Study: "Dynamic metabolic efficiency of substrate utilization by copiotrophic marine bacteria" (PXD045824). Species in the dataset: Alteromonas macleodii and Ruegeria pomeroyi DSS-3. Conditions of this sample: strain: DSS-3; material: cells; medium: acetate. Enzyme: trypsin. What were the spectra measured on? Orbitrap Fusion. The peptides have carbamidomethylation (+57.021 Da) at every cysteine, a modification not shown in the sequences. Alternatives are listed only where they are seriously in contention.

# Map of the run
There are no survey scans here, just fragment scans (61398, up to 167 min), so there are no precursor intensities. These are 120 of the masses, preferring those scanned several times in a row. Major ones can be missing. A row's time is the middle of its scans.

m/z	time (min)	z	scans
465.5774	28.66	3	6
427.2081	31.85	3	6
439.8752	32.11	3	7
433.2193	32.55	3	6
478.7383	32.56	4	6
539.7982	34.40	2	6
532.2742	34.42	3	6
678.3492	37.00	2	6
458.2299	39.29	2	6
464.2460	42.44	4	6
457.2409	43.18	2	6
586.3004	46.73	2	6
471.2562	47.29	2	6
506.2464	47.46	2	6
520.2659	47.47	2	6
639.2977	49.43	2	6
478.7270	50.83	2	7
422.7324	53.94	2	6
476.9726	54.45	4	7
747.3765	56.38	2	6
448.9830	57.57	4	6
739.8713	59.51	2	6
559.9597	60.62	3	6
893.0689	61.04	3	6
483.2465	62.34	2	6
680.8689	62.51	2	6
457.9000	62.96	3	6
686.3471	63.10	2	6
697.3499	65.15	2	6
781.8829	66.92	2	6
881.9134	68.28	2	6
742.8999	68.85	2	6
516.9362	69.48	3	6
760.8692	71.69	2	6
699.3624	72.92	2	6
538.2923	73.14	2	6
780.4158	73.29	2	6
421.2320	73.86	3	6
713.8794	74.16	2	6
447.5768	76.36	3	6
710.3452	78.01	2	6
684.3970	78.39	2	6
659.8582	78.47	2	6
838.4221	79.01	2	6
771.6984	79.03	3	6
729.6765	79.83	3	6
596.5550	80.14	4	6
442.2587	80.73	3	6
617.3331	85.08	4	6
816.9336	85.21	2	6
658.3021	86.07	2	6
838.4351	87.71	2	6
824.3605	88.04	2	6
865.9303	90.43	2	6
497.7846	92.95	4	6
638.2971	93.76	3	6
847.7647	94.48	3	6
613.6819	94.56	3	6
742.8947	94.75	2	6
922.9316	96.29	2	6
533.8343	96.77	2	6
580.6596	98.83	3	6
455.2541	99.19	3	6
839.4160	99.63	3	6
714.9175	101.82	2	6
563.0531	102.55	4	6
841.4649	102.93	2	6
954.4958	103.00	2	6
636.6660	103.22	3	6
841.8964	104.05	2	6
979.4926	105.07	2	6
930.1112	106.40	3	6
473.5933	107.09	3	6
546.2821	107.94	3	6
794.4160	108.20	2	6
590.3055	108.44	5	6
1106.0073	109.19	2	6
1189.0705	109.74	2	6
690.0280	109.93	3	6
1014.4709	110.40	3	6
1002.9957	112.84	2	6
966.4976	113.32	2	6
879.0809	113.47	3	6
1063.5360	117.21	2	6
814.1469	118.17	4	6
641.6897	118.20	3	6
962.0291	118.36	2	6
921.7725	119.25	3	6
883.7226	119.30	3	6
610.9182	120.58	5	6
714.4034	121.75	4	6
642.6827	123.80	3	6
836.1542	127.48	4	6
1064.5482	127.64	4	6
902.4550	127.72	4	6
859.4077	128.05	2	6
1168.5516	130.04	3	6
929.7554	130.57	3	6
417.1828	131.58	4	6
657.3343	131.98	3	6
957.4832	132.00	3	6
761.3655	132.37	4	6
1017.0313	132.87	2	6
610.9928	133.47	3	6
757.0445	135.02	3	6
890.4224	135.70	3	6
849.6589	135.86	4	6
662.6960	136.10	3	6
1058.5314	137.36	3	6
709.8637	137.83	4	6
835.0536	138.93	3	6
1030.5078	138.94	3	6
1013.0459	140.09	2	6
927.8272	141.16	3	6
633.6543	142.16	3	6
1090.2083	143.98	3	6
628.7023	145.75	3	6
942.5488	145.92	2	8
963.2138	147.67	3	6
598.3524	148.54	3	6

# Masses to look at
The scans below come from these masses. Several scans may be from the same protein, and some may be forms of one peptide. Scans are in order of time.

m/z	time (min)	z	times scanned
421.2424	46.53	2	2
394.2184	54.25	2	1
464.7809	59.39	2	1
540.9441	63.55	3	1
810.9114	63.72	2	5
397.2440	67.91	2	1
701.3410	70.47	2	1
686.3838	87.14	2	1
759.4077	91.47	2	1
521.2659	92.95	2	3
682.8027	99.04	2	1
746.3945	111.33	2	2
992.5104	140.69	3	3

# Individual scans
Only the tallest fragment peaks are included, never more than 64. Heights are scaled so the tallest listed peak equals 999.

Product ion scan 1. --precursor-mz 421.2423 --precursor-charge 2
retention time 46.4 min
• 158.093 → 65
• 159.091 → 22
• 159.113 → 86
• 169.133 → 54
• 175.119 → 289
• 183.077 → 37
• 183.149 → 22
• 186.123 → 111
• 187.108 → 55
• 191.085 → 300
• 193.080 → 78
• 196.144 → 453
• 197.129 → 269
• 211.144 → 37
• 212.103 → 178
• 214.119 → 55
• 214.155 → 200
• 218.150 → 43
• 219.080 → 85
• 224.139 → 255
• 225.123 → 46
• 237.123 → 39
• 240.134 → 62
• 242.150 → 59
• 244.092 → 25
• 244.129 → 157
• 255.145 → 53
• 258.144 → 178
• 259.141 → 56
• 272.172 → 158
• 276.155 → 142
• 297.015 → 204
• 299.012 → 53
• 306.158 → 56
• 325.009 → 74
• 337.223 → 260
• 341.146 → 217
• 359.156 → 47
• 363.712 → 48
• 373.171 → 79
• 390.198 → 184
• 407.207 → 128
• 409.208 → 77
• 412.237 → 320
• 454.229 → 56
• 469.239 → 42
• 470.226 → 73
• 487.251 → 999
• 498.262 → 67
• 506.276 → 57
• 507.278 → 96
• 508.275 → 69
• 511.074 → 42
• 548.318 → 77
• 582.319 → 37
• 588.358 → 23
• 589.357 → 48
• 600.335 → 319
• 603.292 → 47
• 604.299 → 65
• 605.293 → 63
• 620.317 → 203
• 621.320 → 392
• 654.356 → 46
Proposed peptides:
* QILPNEK: 0.98
Peak labels: 183.15 is internal LP-CO; 211.14 is internal LP; 212.10 is internal PN; 214.16 is a2; 224.14 is b2-H2O; 225.12 is b2-NH3; 242.15 is b2; 244.09 is internal NE; 244.13 is y4++; 258.14 is y2-H2O; 276.16 is y2; 337.22 is b3-H2O; 341.15 is internal PNE; 373.17 is y3-NH3; 390.20 is y3; 412.24 is precursor-H2O++; 454.23 is internal LPNE; 469.24 is y4-H2O; 470.23 is y4-NH3; 487.25 is y4; 548.32 is b5-H2O; 582.32 is y5-H2O; 600.34 is y5

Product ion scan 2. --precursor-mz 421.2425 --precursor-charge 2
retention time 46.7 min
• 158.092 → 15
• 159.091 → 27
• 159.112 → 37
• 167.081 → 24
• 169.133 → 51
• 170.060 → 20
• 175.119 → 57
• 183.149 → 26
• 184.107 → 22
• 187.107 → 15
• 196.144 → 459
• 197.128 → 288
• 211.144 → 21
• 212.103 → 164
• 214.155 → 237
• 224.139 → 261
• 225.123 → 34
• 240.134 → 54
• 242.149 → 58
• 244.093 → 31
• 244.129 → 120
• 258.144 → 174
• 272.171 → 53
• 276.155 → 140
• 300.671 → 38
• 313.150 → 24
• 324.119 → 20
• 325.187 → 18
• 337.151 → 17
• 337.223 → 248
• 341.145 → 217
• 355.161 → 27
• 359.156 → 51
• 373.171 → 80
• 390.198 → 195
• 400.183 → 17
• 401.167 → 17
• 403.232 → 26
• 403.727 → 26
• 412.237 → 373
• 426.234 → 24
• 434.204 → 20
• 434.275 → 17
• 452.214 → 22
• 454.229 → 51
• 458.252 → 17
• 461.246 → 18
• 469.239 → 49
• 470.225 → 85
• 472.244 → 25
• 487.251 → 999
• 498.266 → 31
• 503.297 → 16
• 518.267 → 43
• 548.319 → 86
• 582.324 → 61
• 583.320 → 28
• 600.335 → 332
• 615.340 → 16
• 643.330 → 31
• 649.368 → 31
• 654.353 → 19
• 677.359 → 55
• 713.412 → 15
Same precursor as scan 1 and at about the same time. Recurring here: scan 1's b2, y2, y3, y4, y4++ and y5.
Proposed peptides:
* QILPNEK: 0.99
Peak labels: 183.15 is internal LP-CO; 184.11 is internal PN-CO; 211.14 is internal LP; 212.10 is internal PN; 214.16 is a2; 224.14 is b2-H2O; 225.12 is b2-NH3; 242.15 is b2; 244.09 is internal NE; 244.13 is y4++; 258.14 is y2-H2O; 276.16 is y2; 300.67 is y5++; 325.19 is internal LPN; 337.22 is b3-H2O; 341.15 is internal PNE; 373.17 is y3-NH3; 390.20 is y3; 412.24 is precursor-H2O++; 434.28 is b4-H2O; 454.23 is internal LPNE; 469.24 is y4-H2O; 470.23 is y4-NH3; 487.25 is y4; 548.32 is b5-H2O; 582.32 is y5-H2O; 600.34 is y5; 677.36 is b6-H2O; 713.41 is y6

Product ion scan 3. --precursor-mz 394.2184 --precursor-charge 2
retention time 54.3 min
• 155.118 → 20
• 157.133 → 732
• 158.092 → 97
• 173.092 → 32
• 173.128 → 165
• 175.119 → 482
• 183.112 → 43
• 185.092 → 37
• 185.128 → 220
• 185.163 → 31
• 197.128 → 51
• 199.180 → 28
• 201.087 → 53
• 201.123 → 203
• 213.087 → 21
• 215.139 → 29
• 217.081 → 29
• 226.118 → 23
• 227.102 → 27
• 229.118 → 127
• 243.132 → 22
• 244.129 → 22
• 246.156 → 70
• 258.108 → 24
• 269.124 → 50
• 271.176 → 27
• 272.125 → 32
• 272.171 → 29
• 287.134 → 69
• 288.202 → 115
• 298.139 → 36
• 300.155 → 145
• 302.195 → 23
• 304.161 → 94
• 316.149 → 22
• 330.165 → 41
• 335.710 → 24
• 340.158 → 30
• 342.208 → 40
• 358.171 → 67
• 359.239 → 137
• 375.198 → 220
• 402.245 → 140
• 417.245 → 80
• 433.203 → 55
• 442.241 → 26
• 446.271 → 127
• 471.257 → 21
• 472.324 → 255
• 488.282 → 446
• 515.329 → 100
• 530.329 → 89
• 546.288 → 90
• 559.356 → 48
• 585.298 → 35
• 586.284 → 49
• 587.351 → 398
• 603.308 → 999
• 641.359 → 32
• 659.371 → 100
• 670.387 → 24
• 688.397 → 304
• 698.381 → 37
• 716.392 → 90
Proposed peptides:
* ALDLAER: 0.65
* AIDLAER: 0.30
Peak labels (first sequence): 157.13 is a2; 158.09 is y1-NH3; 173.09 is internal AE-CO; 175.12 is y1; 185.13 is b2; 201.09 is internal AE; 201.12 is internal LD-CO; 229.12 is internal LD; 287.13 is y2-NH3; 300.16 is b3; 304.16 is y2; 358.17 is y3-NH3; 375.20 is y3; 471.26 is y4-NH3; 488.28 is y4; 585.30 is y5-H2O; 586.28 is y5-NH3; 603.31 is y5; 698.38 is y6-H2O; 716.39 is y6

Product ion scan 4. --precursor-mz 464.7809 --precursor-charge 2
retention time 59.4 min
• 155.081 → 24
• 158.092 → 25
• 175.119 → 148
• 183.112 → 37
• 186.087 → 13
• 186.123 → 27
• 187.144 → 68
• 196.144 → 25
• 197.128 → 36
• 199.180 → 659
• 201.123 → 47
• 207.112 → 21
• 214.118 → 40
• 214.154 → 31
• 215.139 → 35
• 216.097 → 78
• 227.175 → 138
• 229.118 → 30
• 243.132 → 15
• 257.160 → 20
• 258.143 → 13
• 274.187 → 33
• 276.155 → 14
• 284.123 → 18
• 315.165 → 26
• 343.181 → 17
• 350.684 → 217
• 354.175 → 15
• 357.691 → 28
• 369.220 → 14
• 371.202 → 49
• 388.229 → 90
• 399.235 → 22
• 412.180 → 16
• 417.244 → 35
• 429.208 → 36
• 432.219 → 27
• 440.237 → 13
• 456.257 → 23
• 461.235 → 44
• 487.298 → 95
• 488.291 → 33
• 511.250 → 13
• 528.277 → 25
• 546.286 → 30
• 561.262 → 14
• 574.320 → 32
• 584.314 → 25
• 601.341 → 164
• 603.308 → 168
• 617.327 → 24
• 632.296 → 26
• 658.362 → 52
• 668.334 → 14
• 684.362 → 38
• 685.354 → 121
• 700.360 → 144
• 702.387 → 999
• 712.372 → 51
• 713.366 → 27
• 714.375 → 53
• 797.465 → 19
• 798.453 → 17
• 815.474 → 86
Proposed peptides:
* LITNVNVR: 0.99
Peak labels: 158.09 is y1-NH3; 175.12 is y1; 186.12 is internal NV-CO; 187.14 is internal IT-CO; 197.13 is internal IT-H2O; 199.18 is a2; 214.12 is internal NV; 215.14 is internal IT; 216.10 is internal TN; 227.18 is b2; 257.16 is y2-NH3; 274.19 is y2; 315.17 is internal TNV; 343.18 is y6-NH3++; 371.20 is y3-NH3; 388.23 is y3; 399.24 is y7-H2O++; 429.21 is internal TNVN; 487.30 is y4; 584.31 is y5-NH3; 601.34 is y5; 702.39 is y6; 797.47 is y7-H2O; 815.47 is y7

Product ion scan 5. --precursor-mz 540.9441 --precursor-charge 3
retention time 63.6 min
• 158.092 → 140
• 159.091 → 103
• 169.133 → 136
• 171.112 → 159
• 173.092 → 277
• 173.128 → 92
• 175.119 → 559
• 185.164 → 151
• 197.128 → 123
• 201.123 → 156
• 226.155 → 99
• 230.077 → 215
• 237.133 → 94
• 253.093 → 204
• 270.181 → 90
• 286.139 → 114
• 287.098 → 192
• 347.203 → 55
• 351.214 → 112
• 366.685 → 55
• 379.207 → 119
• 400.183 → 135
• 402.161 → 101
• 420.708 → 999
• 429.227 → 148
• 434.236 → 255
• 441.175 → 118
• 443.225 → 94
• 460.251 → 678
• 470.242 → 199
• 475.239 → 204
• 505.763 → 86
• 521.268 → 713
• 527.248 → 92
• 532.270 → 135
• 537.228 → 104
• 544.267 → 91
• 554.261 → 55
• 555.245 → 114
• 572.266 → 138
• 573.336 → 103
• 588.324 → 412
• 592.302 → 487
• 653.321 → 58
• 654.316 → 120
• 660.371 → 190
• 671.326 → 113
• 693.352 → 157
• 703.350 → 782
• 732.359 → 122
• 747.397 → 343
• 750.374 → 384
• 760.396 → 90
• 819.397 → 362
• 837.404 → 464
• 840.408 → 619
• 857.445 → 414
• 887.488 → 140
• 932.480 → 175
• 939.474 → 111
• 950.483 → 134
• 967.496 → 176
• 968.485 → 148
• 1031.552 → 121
Proposed peptides:
* TANDGIVLSGTASSTAR: 0.99
Peak labels: 158.09 is y1-NH3; 173.09 is b2; 175.12 is y1; 270.18 is internal GIV; 286.14 is internal DGI; 287.10 is internal NDG; 347.20 is y3; 366.69 is y8-H2O++; 400.18 is internal NDGI; 402.16 is b4; 434.24 is y4; 441.18 is b5-H2O; 521.27 is y5; 544.27 is a6; 554.26 is b6-H2O; 555.25 is b6-NH3; 572.27 is b6; 592.30 is y6; 653.32 is b7-H2O; 693.35 is y7; 732.36 is y8-H2O; 750.37 is y8; 819.40 is y9-H2O; 837.40 is y9; 932.48 is y10-H2O; 950.48 is y10; 1031.55 is y11-H2O

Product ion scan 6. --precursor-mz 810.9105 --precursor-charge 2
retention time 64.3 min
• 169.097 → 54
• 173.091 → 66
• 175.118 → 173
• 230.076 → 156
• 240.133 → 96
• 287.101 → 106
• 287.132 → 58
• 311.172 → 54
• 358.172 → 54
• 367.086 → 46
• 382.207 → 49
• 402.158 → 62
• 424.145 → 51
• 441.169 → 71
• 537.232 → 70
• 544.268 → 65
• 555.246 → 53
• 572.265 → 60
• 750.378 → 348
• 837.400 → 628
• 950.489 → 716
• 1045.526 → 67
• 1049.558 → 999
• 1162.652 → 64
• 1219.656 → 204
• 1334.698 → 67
The same neutral mass as scan 5, at another charge. Shared peaks include that scan's b2, b4, b6, y1, y8, y9 and y10.
Proposed peptides:
* TANDGIVLSGTASSTAR: 0.99
Peak labels: 173.09 is b2; 175.12 is y1; 230.08 is internal ND; 287.13 is b3; 402.16 is b4; 441.17 is b5-H2O; 544.27 is a6; 555.25 is b6-NH3; 572.27 is b6; 750.38 is y8; 837.40 is y9; 950.49 is y10; 1049.56 is y11; 1162.65 is y12; 1219.66 is y13; 1334.70 is y14

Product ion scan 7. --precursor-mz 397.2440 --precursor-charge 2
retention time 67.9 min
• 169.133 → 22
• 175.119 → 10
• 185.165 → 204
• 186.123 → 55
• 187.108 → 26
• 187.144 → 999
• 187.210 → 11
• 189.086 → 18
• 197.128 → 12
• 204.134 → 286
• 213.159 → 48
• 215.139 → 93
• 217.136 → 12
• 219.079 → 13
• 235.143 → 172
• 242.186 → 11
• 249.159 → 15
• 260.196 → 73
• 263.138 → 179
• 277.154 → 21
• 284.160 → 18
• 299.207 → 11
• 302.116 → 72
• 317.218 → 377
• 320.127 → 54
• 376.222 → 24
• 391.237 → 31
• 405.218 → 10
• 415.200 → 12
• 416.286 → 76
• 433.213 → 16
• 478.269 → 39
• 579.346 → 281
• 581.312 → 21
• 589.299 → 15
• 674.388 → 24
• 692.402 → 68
Proposed peptides:
* TIYVLGK: 0.98
Peak labels: 185.17 is internal VL-CO; 186.12 is y2-H2O; 187.11 is y2-NH3; 187.14 is a2; 197.13 is b2-H2O; 204.13 is y2; 213.16 is internal VL; 215.14 is b2; 235.14 is internal YV-CO; 249.16 is internal IY-CO; 263.14 is internal YV; 277.15 is internal IY; 299.21 is y3-H2O; 317.22 is y3; 376.22 is internal IYV; 416.29 is y4; 579.35 is y5

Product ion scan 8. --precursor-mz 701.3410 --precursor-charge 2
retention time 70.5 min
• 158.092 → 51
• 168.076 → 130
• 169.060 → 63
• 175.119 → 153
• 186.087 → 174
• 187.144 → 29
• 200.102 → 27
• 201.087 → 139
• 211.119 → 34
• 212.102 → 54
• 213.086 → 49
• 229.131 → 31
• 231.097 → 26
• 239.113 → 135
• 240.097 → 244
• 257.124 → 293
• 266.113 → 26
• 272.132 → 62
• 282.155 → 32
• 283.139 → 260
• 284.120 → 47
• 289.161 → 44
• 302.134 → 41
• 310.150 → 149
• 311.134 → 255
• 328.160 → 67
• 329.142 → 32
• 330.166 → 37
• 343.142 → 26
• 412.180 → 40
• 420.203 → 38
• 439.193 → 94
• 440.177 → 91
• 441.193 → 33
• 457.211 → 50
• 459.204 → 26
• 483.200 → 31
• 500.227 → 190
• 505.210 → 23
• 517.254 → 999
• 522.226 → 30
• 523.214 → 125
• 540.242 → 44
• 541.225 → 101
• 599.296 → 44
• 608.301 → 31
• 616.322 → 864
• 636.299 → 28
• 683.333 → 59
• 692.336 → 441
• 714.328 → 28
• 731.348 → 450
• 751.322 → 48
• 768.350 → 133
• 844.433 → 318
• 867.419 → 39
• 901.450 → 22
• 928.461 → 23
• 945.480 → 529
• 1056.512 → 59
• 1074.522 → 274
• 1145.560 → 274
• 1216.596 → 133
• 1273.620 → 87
Proposed peptides:
* QGAAETLDVPMNR: 0.99
Peak labels: 158.09 is a2; 168.08 is b2-H2O; 169.06 is b2-NH3; 175.12 is y1; 186.09 is b2; 200.10 is internal GAA; 201.09 is internal AE; 213.09 is internal ET-H2O; 229.13 is a3; 231.10 is internal ET; 239.11 is b3-H2O; 240.10 is b3-NH3; 257.12 is b3; 272.13 is y2-NH3; 289.16 is y2; 302.13 is internal AET; 310.15 is b4-H2O; 311.13 is b4-NH3; 328.16 is b4; 330.17 is internal TLD; 343.14 is internal PMN; 420.20 is y3; 439.19 is b5-H2O; 440.18 is b5-NH3; 459.20 is internal ETLD; 500.23 is y4-NH3; 517.25 is y4; 540.24 is b6-H2O; 541.23 is b6-NH3; 599.30 is y5-NH3; 616.32 is y5; 692.34 is precursor-H2O++; 714.33 is y6-NH3; 731.35 is y6; 768.35 is b8-H2O; 844.43 is y7; 867.42 is b9-H2O; 928.46 is y8-NH3; 945.48 is y8; 1056.51 is y9-H2O; 1074.52 is y9; 1145.56 is y10; 1216.60 is y11; 1273.62 is y12

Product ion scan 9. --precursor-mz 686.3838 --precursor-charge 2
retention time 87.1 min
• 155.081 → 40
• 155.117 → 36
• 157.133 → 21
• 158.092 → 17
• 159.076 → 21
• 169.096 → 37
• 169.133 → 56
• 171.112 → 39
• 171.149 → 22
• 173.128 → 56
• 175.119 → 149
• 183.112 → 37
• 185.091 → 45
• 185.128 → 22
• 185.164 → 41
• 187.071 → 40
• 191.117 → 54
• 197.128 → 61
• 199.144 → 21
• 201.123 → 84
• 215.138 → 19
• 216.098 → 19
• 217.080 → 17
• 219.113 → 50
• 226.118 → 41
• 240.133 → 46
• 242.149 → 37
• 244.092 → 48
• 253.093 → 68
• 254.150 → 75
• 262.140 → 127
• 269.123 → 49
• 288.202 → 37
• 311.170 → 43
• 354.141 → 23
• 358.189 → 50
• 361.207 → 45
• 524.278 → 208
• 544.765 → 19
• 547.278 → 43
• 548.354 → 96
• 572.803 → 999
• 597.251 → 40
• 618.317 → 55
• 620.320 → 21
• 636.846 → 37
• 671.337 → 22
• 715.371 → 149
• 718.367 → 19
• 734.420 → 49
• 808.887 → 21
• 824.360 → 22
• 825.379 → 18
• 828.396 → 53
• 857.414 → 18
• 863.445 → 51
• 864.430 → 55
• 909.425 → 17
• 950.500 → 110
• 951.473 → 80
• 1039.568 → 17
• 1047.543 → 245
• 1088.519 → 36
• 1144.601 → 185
Proposed peptides:
* VKPPSEADLFLR: 0.99
Peak labels: 158.09 is y1-NH3; 159.08 is internal AD-CO; 175.12 is y1; 185.09 is internal PS; 187.07 is internal AD; 217.08 is internal SE; 288.20 is y2; 524.28 is y9++; 548.35 is y4; 572.80 is y10++; 597.25 is internal PPSEAD; 636.85 is y11++; 734.42 is y6; 950.50 is y8; 1047.54 is y9; 1144.60 is y10
Probably co-isolated: AGLSAGGEAGPVHSAGMMLVDK [z=3] - 242.15 is b3; 262.14 is y2; 361.21 is y3; 864.43 is y8; 1088.52 is y10

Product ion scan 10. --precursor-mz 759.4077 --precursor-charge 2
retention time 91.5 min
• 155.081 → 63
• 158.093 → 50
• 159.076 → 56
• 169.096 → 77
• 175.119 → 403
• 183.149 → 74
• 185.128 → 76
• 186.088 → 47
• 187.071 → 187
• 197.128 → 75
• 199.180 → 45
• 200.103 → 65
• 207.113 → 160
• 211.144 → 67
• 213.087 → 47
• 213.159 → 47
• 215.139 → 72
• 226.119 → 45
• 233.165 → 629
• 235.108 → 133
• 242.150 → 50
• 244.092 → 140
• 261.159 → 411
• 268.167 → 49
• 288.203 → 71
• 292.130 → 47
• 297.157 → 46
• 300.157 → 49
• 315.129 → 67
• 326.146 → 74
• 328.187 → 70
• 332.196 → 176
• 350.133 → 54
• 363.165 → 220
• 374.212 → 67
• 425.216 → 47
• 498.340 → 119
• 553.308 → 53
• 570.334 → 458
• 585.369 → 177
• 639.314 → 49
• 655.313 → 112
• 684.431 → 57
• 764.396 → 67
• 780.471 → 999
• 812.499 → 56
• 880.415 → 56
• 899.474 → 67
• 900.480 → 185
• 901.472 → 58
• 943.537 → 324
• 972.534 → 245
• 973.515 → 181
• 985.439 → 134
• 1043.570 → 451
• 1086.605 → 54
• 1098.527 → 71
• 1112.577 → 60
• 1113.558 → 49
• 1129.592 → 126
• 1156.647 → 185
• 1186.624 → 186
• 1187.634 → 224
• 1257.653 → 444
Proposed peptides:
* FLAGGEYPIPVAQR: 0.99
Peak labels: 158.09 is y1-NH3; 159.08 is internal GE-CO; 175.12 is y1; 183.15 is internal PI-CO; 185.13 is internal LA; 186.09 is internal AGG; 187.07 is internal GE; 197.13 is internal PV; 200.10 is internal AQ; 211.14 is internal PI; 233.17 is a2; 242.15 is internal LAG; 244.09 is internal GGE; 261.16 is b2; 268.17 is internal PVA; 315.13 is internal AGGE; 332.20 is b3; 350.13 is internal GEY; 374.21 is y3; 553.31 is y5-NH3; 570.33 is y5; 780.47 is y7; 943.54 is y8; 1112.58 is y10-NH3; 1129.59 is y10; 1186.62 is y11; 1187.63 is y11 13C; 1257.65 is y12
Probably co-isolated: AYQIACQVSPILR [z=2] - 235.11 is b2; 288.20 is y2; 363.17 is b3; 498.34 is y4; 585.37 is y5; 812.50 is y7; 1043.57 is y9; 1156.65 is y10

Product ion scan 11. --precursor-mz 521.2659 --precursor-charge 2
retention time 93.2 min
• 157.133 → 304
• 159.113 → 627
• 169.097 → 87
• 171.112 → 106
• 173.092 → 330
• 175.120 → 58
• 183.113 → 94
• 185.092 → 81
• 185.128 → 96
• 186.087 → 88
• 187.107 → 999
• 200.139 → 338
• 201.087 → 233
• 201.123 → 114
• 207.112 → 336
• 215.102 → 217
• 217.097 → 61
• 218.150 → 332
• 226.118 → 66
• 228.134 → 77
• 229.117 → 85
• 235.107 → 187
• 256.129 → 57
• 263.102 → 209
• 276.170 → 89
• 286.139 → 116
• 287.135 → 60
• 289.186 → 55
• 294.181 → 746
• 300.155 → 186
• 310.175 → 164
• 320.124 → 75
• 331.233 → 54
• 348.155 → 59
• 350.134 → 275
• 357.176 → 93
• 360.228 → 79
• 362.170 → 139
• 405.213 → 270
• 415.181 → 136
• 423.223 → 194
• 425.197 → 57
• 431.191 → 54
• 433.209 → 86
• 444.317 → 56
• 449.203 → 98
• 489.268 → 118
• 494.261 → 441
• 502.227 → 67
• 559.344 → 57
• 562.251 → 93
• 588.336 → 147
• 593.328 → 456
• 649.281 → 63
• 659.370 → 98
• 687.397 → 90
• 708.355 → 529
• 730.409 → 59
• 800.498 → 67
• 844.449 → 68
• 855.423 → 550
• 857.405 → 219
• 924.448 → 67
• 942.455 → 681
Proposed peptides:
* VSFDVAEFK: 0.99
Peak labels: 159.11 is a2; 169.10 is b2-H2O; 171.11 is internal VA; 173.09 is internal AE-CO; 187.11 is b2; 201.09 is internal AE; 207.11 is internal SF-CO; 217.10 is internal SF-H2O; 235.11 is internal SF; 263.10 is internal FD; 276.17 is y2-H2O; 286.14 is internal DVA; 294.18 is y2; 300.16 is internal VAE; 348.16 is internal AEF; 350.13 is internal SFD; 362.17 is internal FDV; 405.21 is y3-H2O; 415.18 is internal DVAE; 423.22 is y3; 431.19 is b4-H2O; 433.21 is internal FDVA; 449.20 is b4; 494.26 is y4; 593.33 is y5; 708.36 is y6; 855.42 is y7; 924.45 is y8-H2O; 942.46 is y8
Probably co-isolated: DVTTAEVNAAVEAAAK [z=3] - 215.10 is b2; 218.15 is y2; 289.19 is y3; 489.27 is y5; 588.34 is y6; 659.37 is y7; 730.41 is y8; 844.45 is y9

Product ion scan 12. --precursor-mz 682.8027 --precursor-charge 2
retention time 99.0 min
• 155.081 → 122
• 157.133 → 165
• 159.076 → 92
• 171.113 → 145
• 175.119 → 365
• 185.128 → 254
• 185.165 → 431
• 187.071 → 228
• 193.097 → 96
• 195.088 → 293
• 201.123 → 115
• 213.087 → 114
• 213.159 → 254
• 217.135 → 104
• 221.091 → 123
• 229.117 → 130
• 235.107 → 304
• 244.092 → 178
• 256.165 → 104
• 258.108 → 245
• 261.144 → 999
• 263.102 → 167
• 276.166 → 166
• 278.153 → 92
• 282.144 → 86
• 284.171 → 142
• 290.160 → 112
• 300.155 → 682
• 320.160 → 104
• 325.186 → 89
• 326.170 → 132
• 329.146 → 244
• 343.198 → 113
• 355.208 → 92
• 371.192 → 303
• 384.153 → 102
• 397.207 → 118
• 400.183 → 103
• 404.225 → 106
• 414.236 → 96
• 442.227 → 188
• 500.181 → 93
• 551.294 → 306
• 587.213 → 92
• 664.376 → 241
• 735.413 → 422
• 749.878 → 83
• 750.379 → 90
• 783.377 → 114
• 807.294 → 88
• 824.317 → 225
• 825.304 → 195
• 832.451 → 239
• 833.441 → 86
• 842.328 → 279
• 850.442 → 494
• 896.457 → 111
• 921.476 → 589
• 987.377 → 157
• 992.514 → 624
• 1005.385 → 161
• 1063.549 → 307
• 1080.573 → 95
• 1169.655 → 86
Proposed peptides:
* QDFSGSYGYVLE: 0.90
Peak labels: 244.09 is b2; 261.14 is y2; 824.32 is b8-H2O; 825.30 is b8-NH3; 842.33 is b8; 987.38 is b9-H2O; 1005.39 is b9
Probably co-isolated: ADLAAADAIFQTR [z=2] - 175.12 is y1; 187.07 is b2; 276.17 is y2; 300.16 is b3; 371.19 is b4; 404.23 is y3; 442.23 is b5; 551.29 is y4; 664.38 is y5; 735.41 is y6; 850.44 is y7; 921.48 is y8; 992.51 is y9; 1063.55 is y10

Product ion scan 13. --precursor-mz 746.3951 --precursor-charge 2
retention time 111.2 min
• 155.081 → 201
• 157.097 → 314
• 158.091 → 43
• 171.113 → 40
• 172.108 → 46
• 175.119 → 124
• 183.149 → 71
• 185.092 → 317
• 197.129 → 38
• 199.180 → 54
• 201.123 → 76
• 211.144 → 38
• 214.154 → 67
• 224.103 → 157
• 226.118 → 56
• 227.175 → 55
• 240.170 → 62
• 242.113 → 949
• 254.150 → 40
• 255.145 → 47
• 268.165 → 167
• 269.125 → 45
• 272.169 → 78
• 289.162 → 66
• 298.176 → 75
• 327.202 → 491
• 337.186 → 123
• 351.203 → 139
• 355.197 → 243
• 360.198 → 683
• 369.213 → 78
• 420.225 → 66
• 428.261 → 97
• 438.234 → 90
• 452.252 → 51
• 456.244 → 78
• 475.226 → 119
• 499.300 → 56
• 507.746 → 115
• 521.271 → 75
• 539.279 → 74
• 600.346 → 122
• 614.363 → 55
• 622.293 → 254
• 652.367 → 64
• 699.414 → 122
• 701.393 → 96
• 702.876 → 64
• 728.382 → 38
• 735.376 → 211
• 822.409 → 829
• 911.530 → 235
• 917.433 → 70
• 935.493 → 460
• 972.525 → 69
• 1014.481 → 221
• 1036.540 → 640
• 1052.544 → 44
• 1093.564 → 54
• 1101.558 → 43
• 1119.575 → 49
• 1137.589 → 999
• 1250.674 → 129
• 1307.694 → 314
Proposed peptides:
* SPGLTTLSLFDAGGR: 0.99
Peak labels: 155.08 is internal PG; 157.10 is a2; 158.09 is y1-NH3; 171.11 is internal GL; 175.12 is y1; 185.09 is b2; 201.12 is internal LS; 224.10 is b3-H2O; 242.11 is b3; 268.17 is internal PGL; 289.16 is y3; 327.20 is a4; 337.19 is b4-H2O; 355.20 is b4; 360.20 is y4; 369.21 is internal PGLT; 438.23 is b5-H2O; 456.24 is b5; 475.23 is y5; 539.28 is b6-H2O; 622.29 is y6; 652.37 is b7-H2O; 702.88 is y14++; 735.38 is y7; 822.41 is y8; 935.49 is y9; 1036.54 is y10; 1119.58 is y11-H2O; 1137.59 is y11; 1250.67 is y12; 1307.69 is y13

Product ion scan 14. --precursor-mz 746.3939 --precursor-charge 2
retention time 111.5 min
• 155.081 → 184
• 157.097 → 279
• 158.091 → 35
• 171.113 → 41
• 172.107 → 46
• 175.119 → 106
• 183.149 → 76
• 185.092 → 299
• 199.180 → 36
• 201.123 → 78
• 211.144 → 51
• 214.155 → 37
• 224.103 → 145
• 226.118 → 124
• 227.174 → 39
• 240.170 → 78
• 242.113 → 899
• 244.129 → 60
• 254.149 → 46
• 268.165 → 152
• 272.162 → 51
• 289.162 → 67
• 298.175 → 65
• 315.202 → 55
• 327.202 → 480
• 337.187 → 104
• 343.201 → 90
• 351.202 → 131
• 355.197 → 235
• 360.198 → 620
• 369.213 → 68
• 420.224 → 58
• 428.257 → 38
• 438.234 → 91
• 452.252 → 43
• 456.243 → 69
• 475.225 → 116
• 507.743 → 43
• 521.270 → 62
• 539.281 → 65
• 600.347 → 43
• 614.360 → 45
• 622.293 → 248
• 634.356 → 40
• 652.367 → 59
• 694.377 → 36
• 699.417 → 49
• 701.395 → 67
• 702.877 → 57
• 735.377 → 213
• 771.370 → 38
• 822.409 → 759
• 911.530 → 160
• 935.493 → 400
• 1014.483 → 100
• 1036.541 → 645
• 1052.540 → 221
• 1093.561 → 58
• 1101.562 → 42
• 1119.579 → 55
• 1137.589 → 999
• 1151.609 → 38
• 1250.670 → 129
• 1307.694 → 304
Same precursor as scan 13 and at about the same time. Shared peaks include scan 13's y7, y8, y9, y10, y11, y12, y13 and y14++.
Proposed peptides:
* SPGLTTLSLFDAGGR: 0.99
Peak labels: 155.08 is internal PG; 157.10 is a2; 158.09 is y1-NH3; 171.11 is internal GL; 175.12 is y1; 185.09 is b2; 201.12 is internal LS; 224.10 is b3-H2O; 242.11 is b3; 254.15 is internal GLT-H2O; 268.17 is internal PGL; 272.16 is internal GLT; 289.16 is y3; 327.20 is a4; 337.19 is b4-H2O; 355.20 is b4; 360.20 is y4; 369.21 is internal PGLT; 438.23 is b5-H2O; 456.24 is b5; 475.23 is y5; 539.28 is b6-H2O; 622.29 is y6; 652.37 is b7-H2O; 702.88 is y14++; 735.38 is y7; 822.41 is y8; 935.49 is y9; 1036.54 is y10; 1119.58 is y11-H2O; 1137.59 is y11; 1250.67 is y12; 1307.69 is y13

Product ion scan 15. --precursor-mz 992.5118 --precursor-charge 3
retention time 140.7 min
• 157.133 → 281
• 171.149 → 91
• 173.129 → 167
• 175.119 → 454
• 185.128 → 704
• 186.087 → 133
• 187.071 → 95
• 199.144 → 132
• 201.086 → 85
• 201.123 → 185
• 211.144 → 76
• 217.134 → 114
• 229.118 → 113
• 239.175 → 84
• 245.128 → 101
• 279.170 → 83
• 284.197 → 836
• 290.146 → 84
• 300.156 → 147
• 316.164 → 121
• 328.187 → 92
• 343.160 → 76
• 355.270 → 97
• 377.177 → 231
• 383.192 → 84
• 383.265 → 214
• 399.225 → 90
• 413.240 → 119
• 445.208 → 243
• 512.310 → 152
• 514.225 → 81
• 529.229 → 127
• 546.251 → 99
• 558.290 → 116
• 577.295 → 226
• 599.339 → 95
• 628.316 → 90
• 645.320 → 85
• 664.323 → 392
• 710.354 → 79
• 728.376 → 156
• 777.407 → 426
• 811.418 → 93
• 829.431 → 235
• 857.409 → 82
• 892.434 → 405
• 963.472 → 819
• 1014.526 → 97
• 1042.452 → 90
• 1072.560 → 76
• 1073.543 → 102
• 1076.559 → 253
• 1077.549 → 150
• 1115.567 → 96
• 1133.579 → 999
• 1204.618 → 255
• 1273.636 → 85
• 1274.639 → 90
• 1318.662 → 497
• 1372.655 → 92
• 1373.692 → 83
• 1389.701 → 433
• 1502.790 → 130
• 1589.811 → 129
Proposed peptides:
* AIVVESETPFAELSIANAGIADISSLSDR: 0.99
Peak labels: 157.13 is a2; 171.15 is internal VV-CO; 173.13 is internal LS-CO; 175.12 is y1; 185.13 is b2; 186.09 is internal AN; 187.07 is internal AD; 199.14 is internal VV; 201.09 is internal AE; 201.12 is internal LS; 217.13 is internal PF-CO; 229.12 is internal VE; 245.13 is internal PF; 284.20 is b3; 290.15 is y2; 300.16 is internal IAD; 316.16 is internal PFA; 328.19 is internal VVE; 355.27 is a4; 377.18 is y3; 383.27 is b4; 413.24 is internal IADI; 445.21 is internal PFAE; 512.31 is b5; 558.29 is y11-H2O++; 577.30 is y5; 599.34 is b6; 645.32 is internal PFAELS; 664.32 is y6; 728.38 is b7; 777.41 is y7; 811.42 is b8-H2O; 829.43 is b8; 892.43 is y8; 963.47 is y9; 1073.54 is b10; 1076.56 is y10; 1115.57 is y11-H2O; 1133.58 is y11; 1204.62 is y12; 1273.64 is b12; 1274.64 is b12 13C; 1318.66 is y13; 1372.66 is y14-NH3; 1389.70 is y14; 1502.79 is y15; 1589.81 is y16

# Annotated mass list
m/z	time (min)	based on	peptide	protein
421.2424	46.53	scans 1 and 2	QILPNEK	Bacterial type II/III secretion system protein (Q5LNW6)
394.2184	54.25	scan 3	ALDLAER (I or L uncertain)	Bacterial type II/III secretion system protein (Q5LNW6)
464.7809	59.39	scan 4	LITNVNVR	Bacterial type II/III secretion system protein (Q5LNW6)
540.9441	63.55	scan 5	TANDGIVLSGTASSTAR	Bacterial type II/III secretion system protein (Q5LNW6)
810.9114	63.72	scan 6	TANDGIVLSGTASSTAR	Bacterial type II/III secretion system protein (Q5LNW6)
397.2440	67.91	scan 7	TIYVLGK	Bacterial type II/III secretion system protein (Q5LNW6)
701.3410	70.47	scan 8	QGAAETLDVPMNR	Bacterial type II/III secretion system protein (Q5LNW6)
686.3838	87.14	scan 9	VKPPSEADLFLR	Bacterial type II/III secretion system protein (Q5LNW6)
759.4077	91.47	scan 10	FLAGGEYPIPVAQR	Bacterial type II/III secretion system protein (Q5LNW6)
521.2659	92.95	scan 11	VSFDVAEFK	Bacterial type II/III secretion system protein (Q5LNW6)
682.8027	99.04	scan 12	QDFSGSYGYVLE	Bacterial type II/III secretion system protein (Q5LNW6)
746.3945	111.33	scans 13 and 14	SPGLTTLSLFDAGGR	Bacterial type II/III secretion system protein (Q5LNW6)
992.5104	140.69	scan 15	AIVVESETPFAELSIANAGIADISSLSDR	Bacterial type II/III secretion system protein (Q5LNW6)

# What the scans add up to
- Scans 1, 2, 3, 4, 5, 6, 7, 8, 9, 10, 11, 12, 13, 14 and 15: 12 peptides of Bacterial type II/III secretion system protein (SPO3087, Q5LNW6). These scans cover residues 42-122, 127-133, 138-154, 158-164, 283-296, 433-444 and 464-475 of its 475 residues.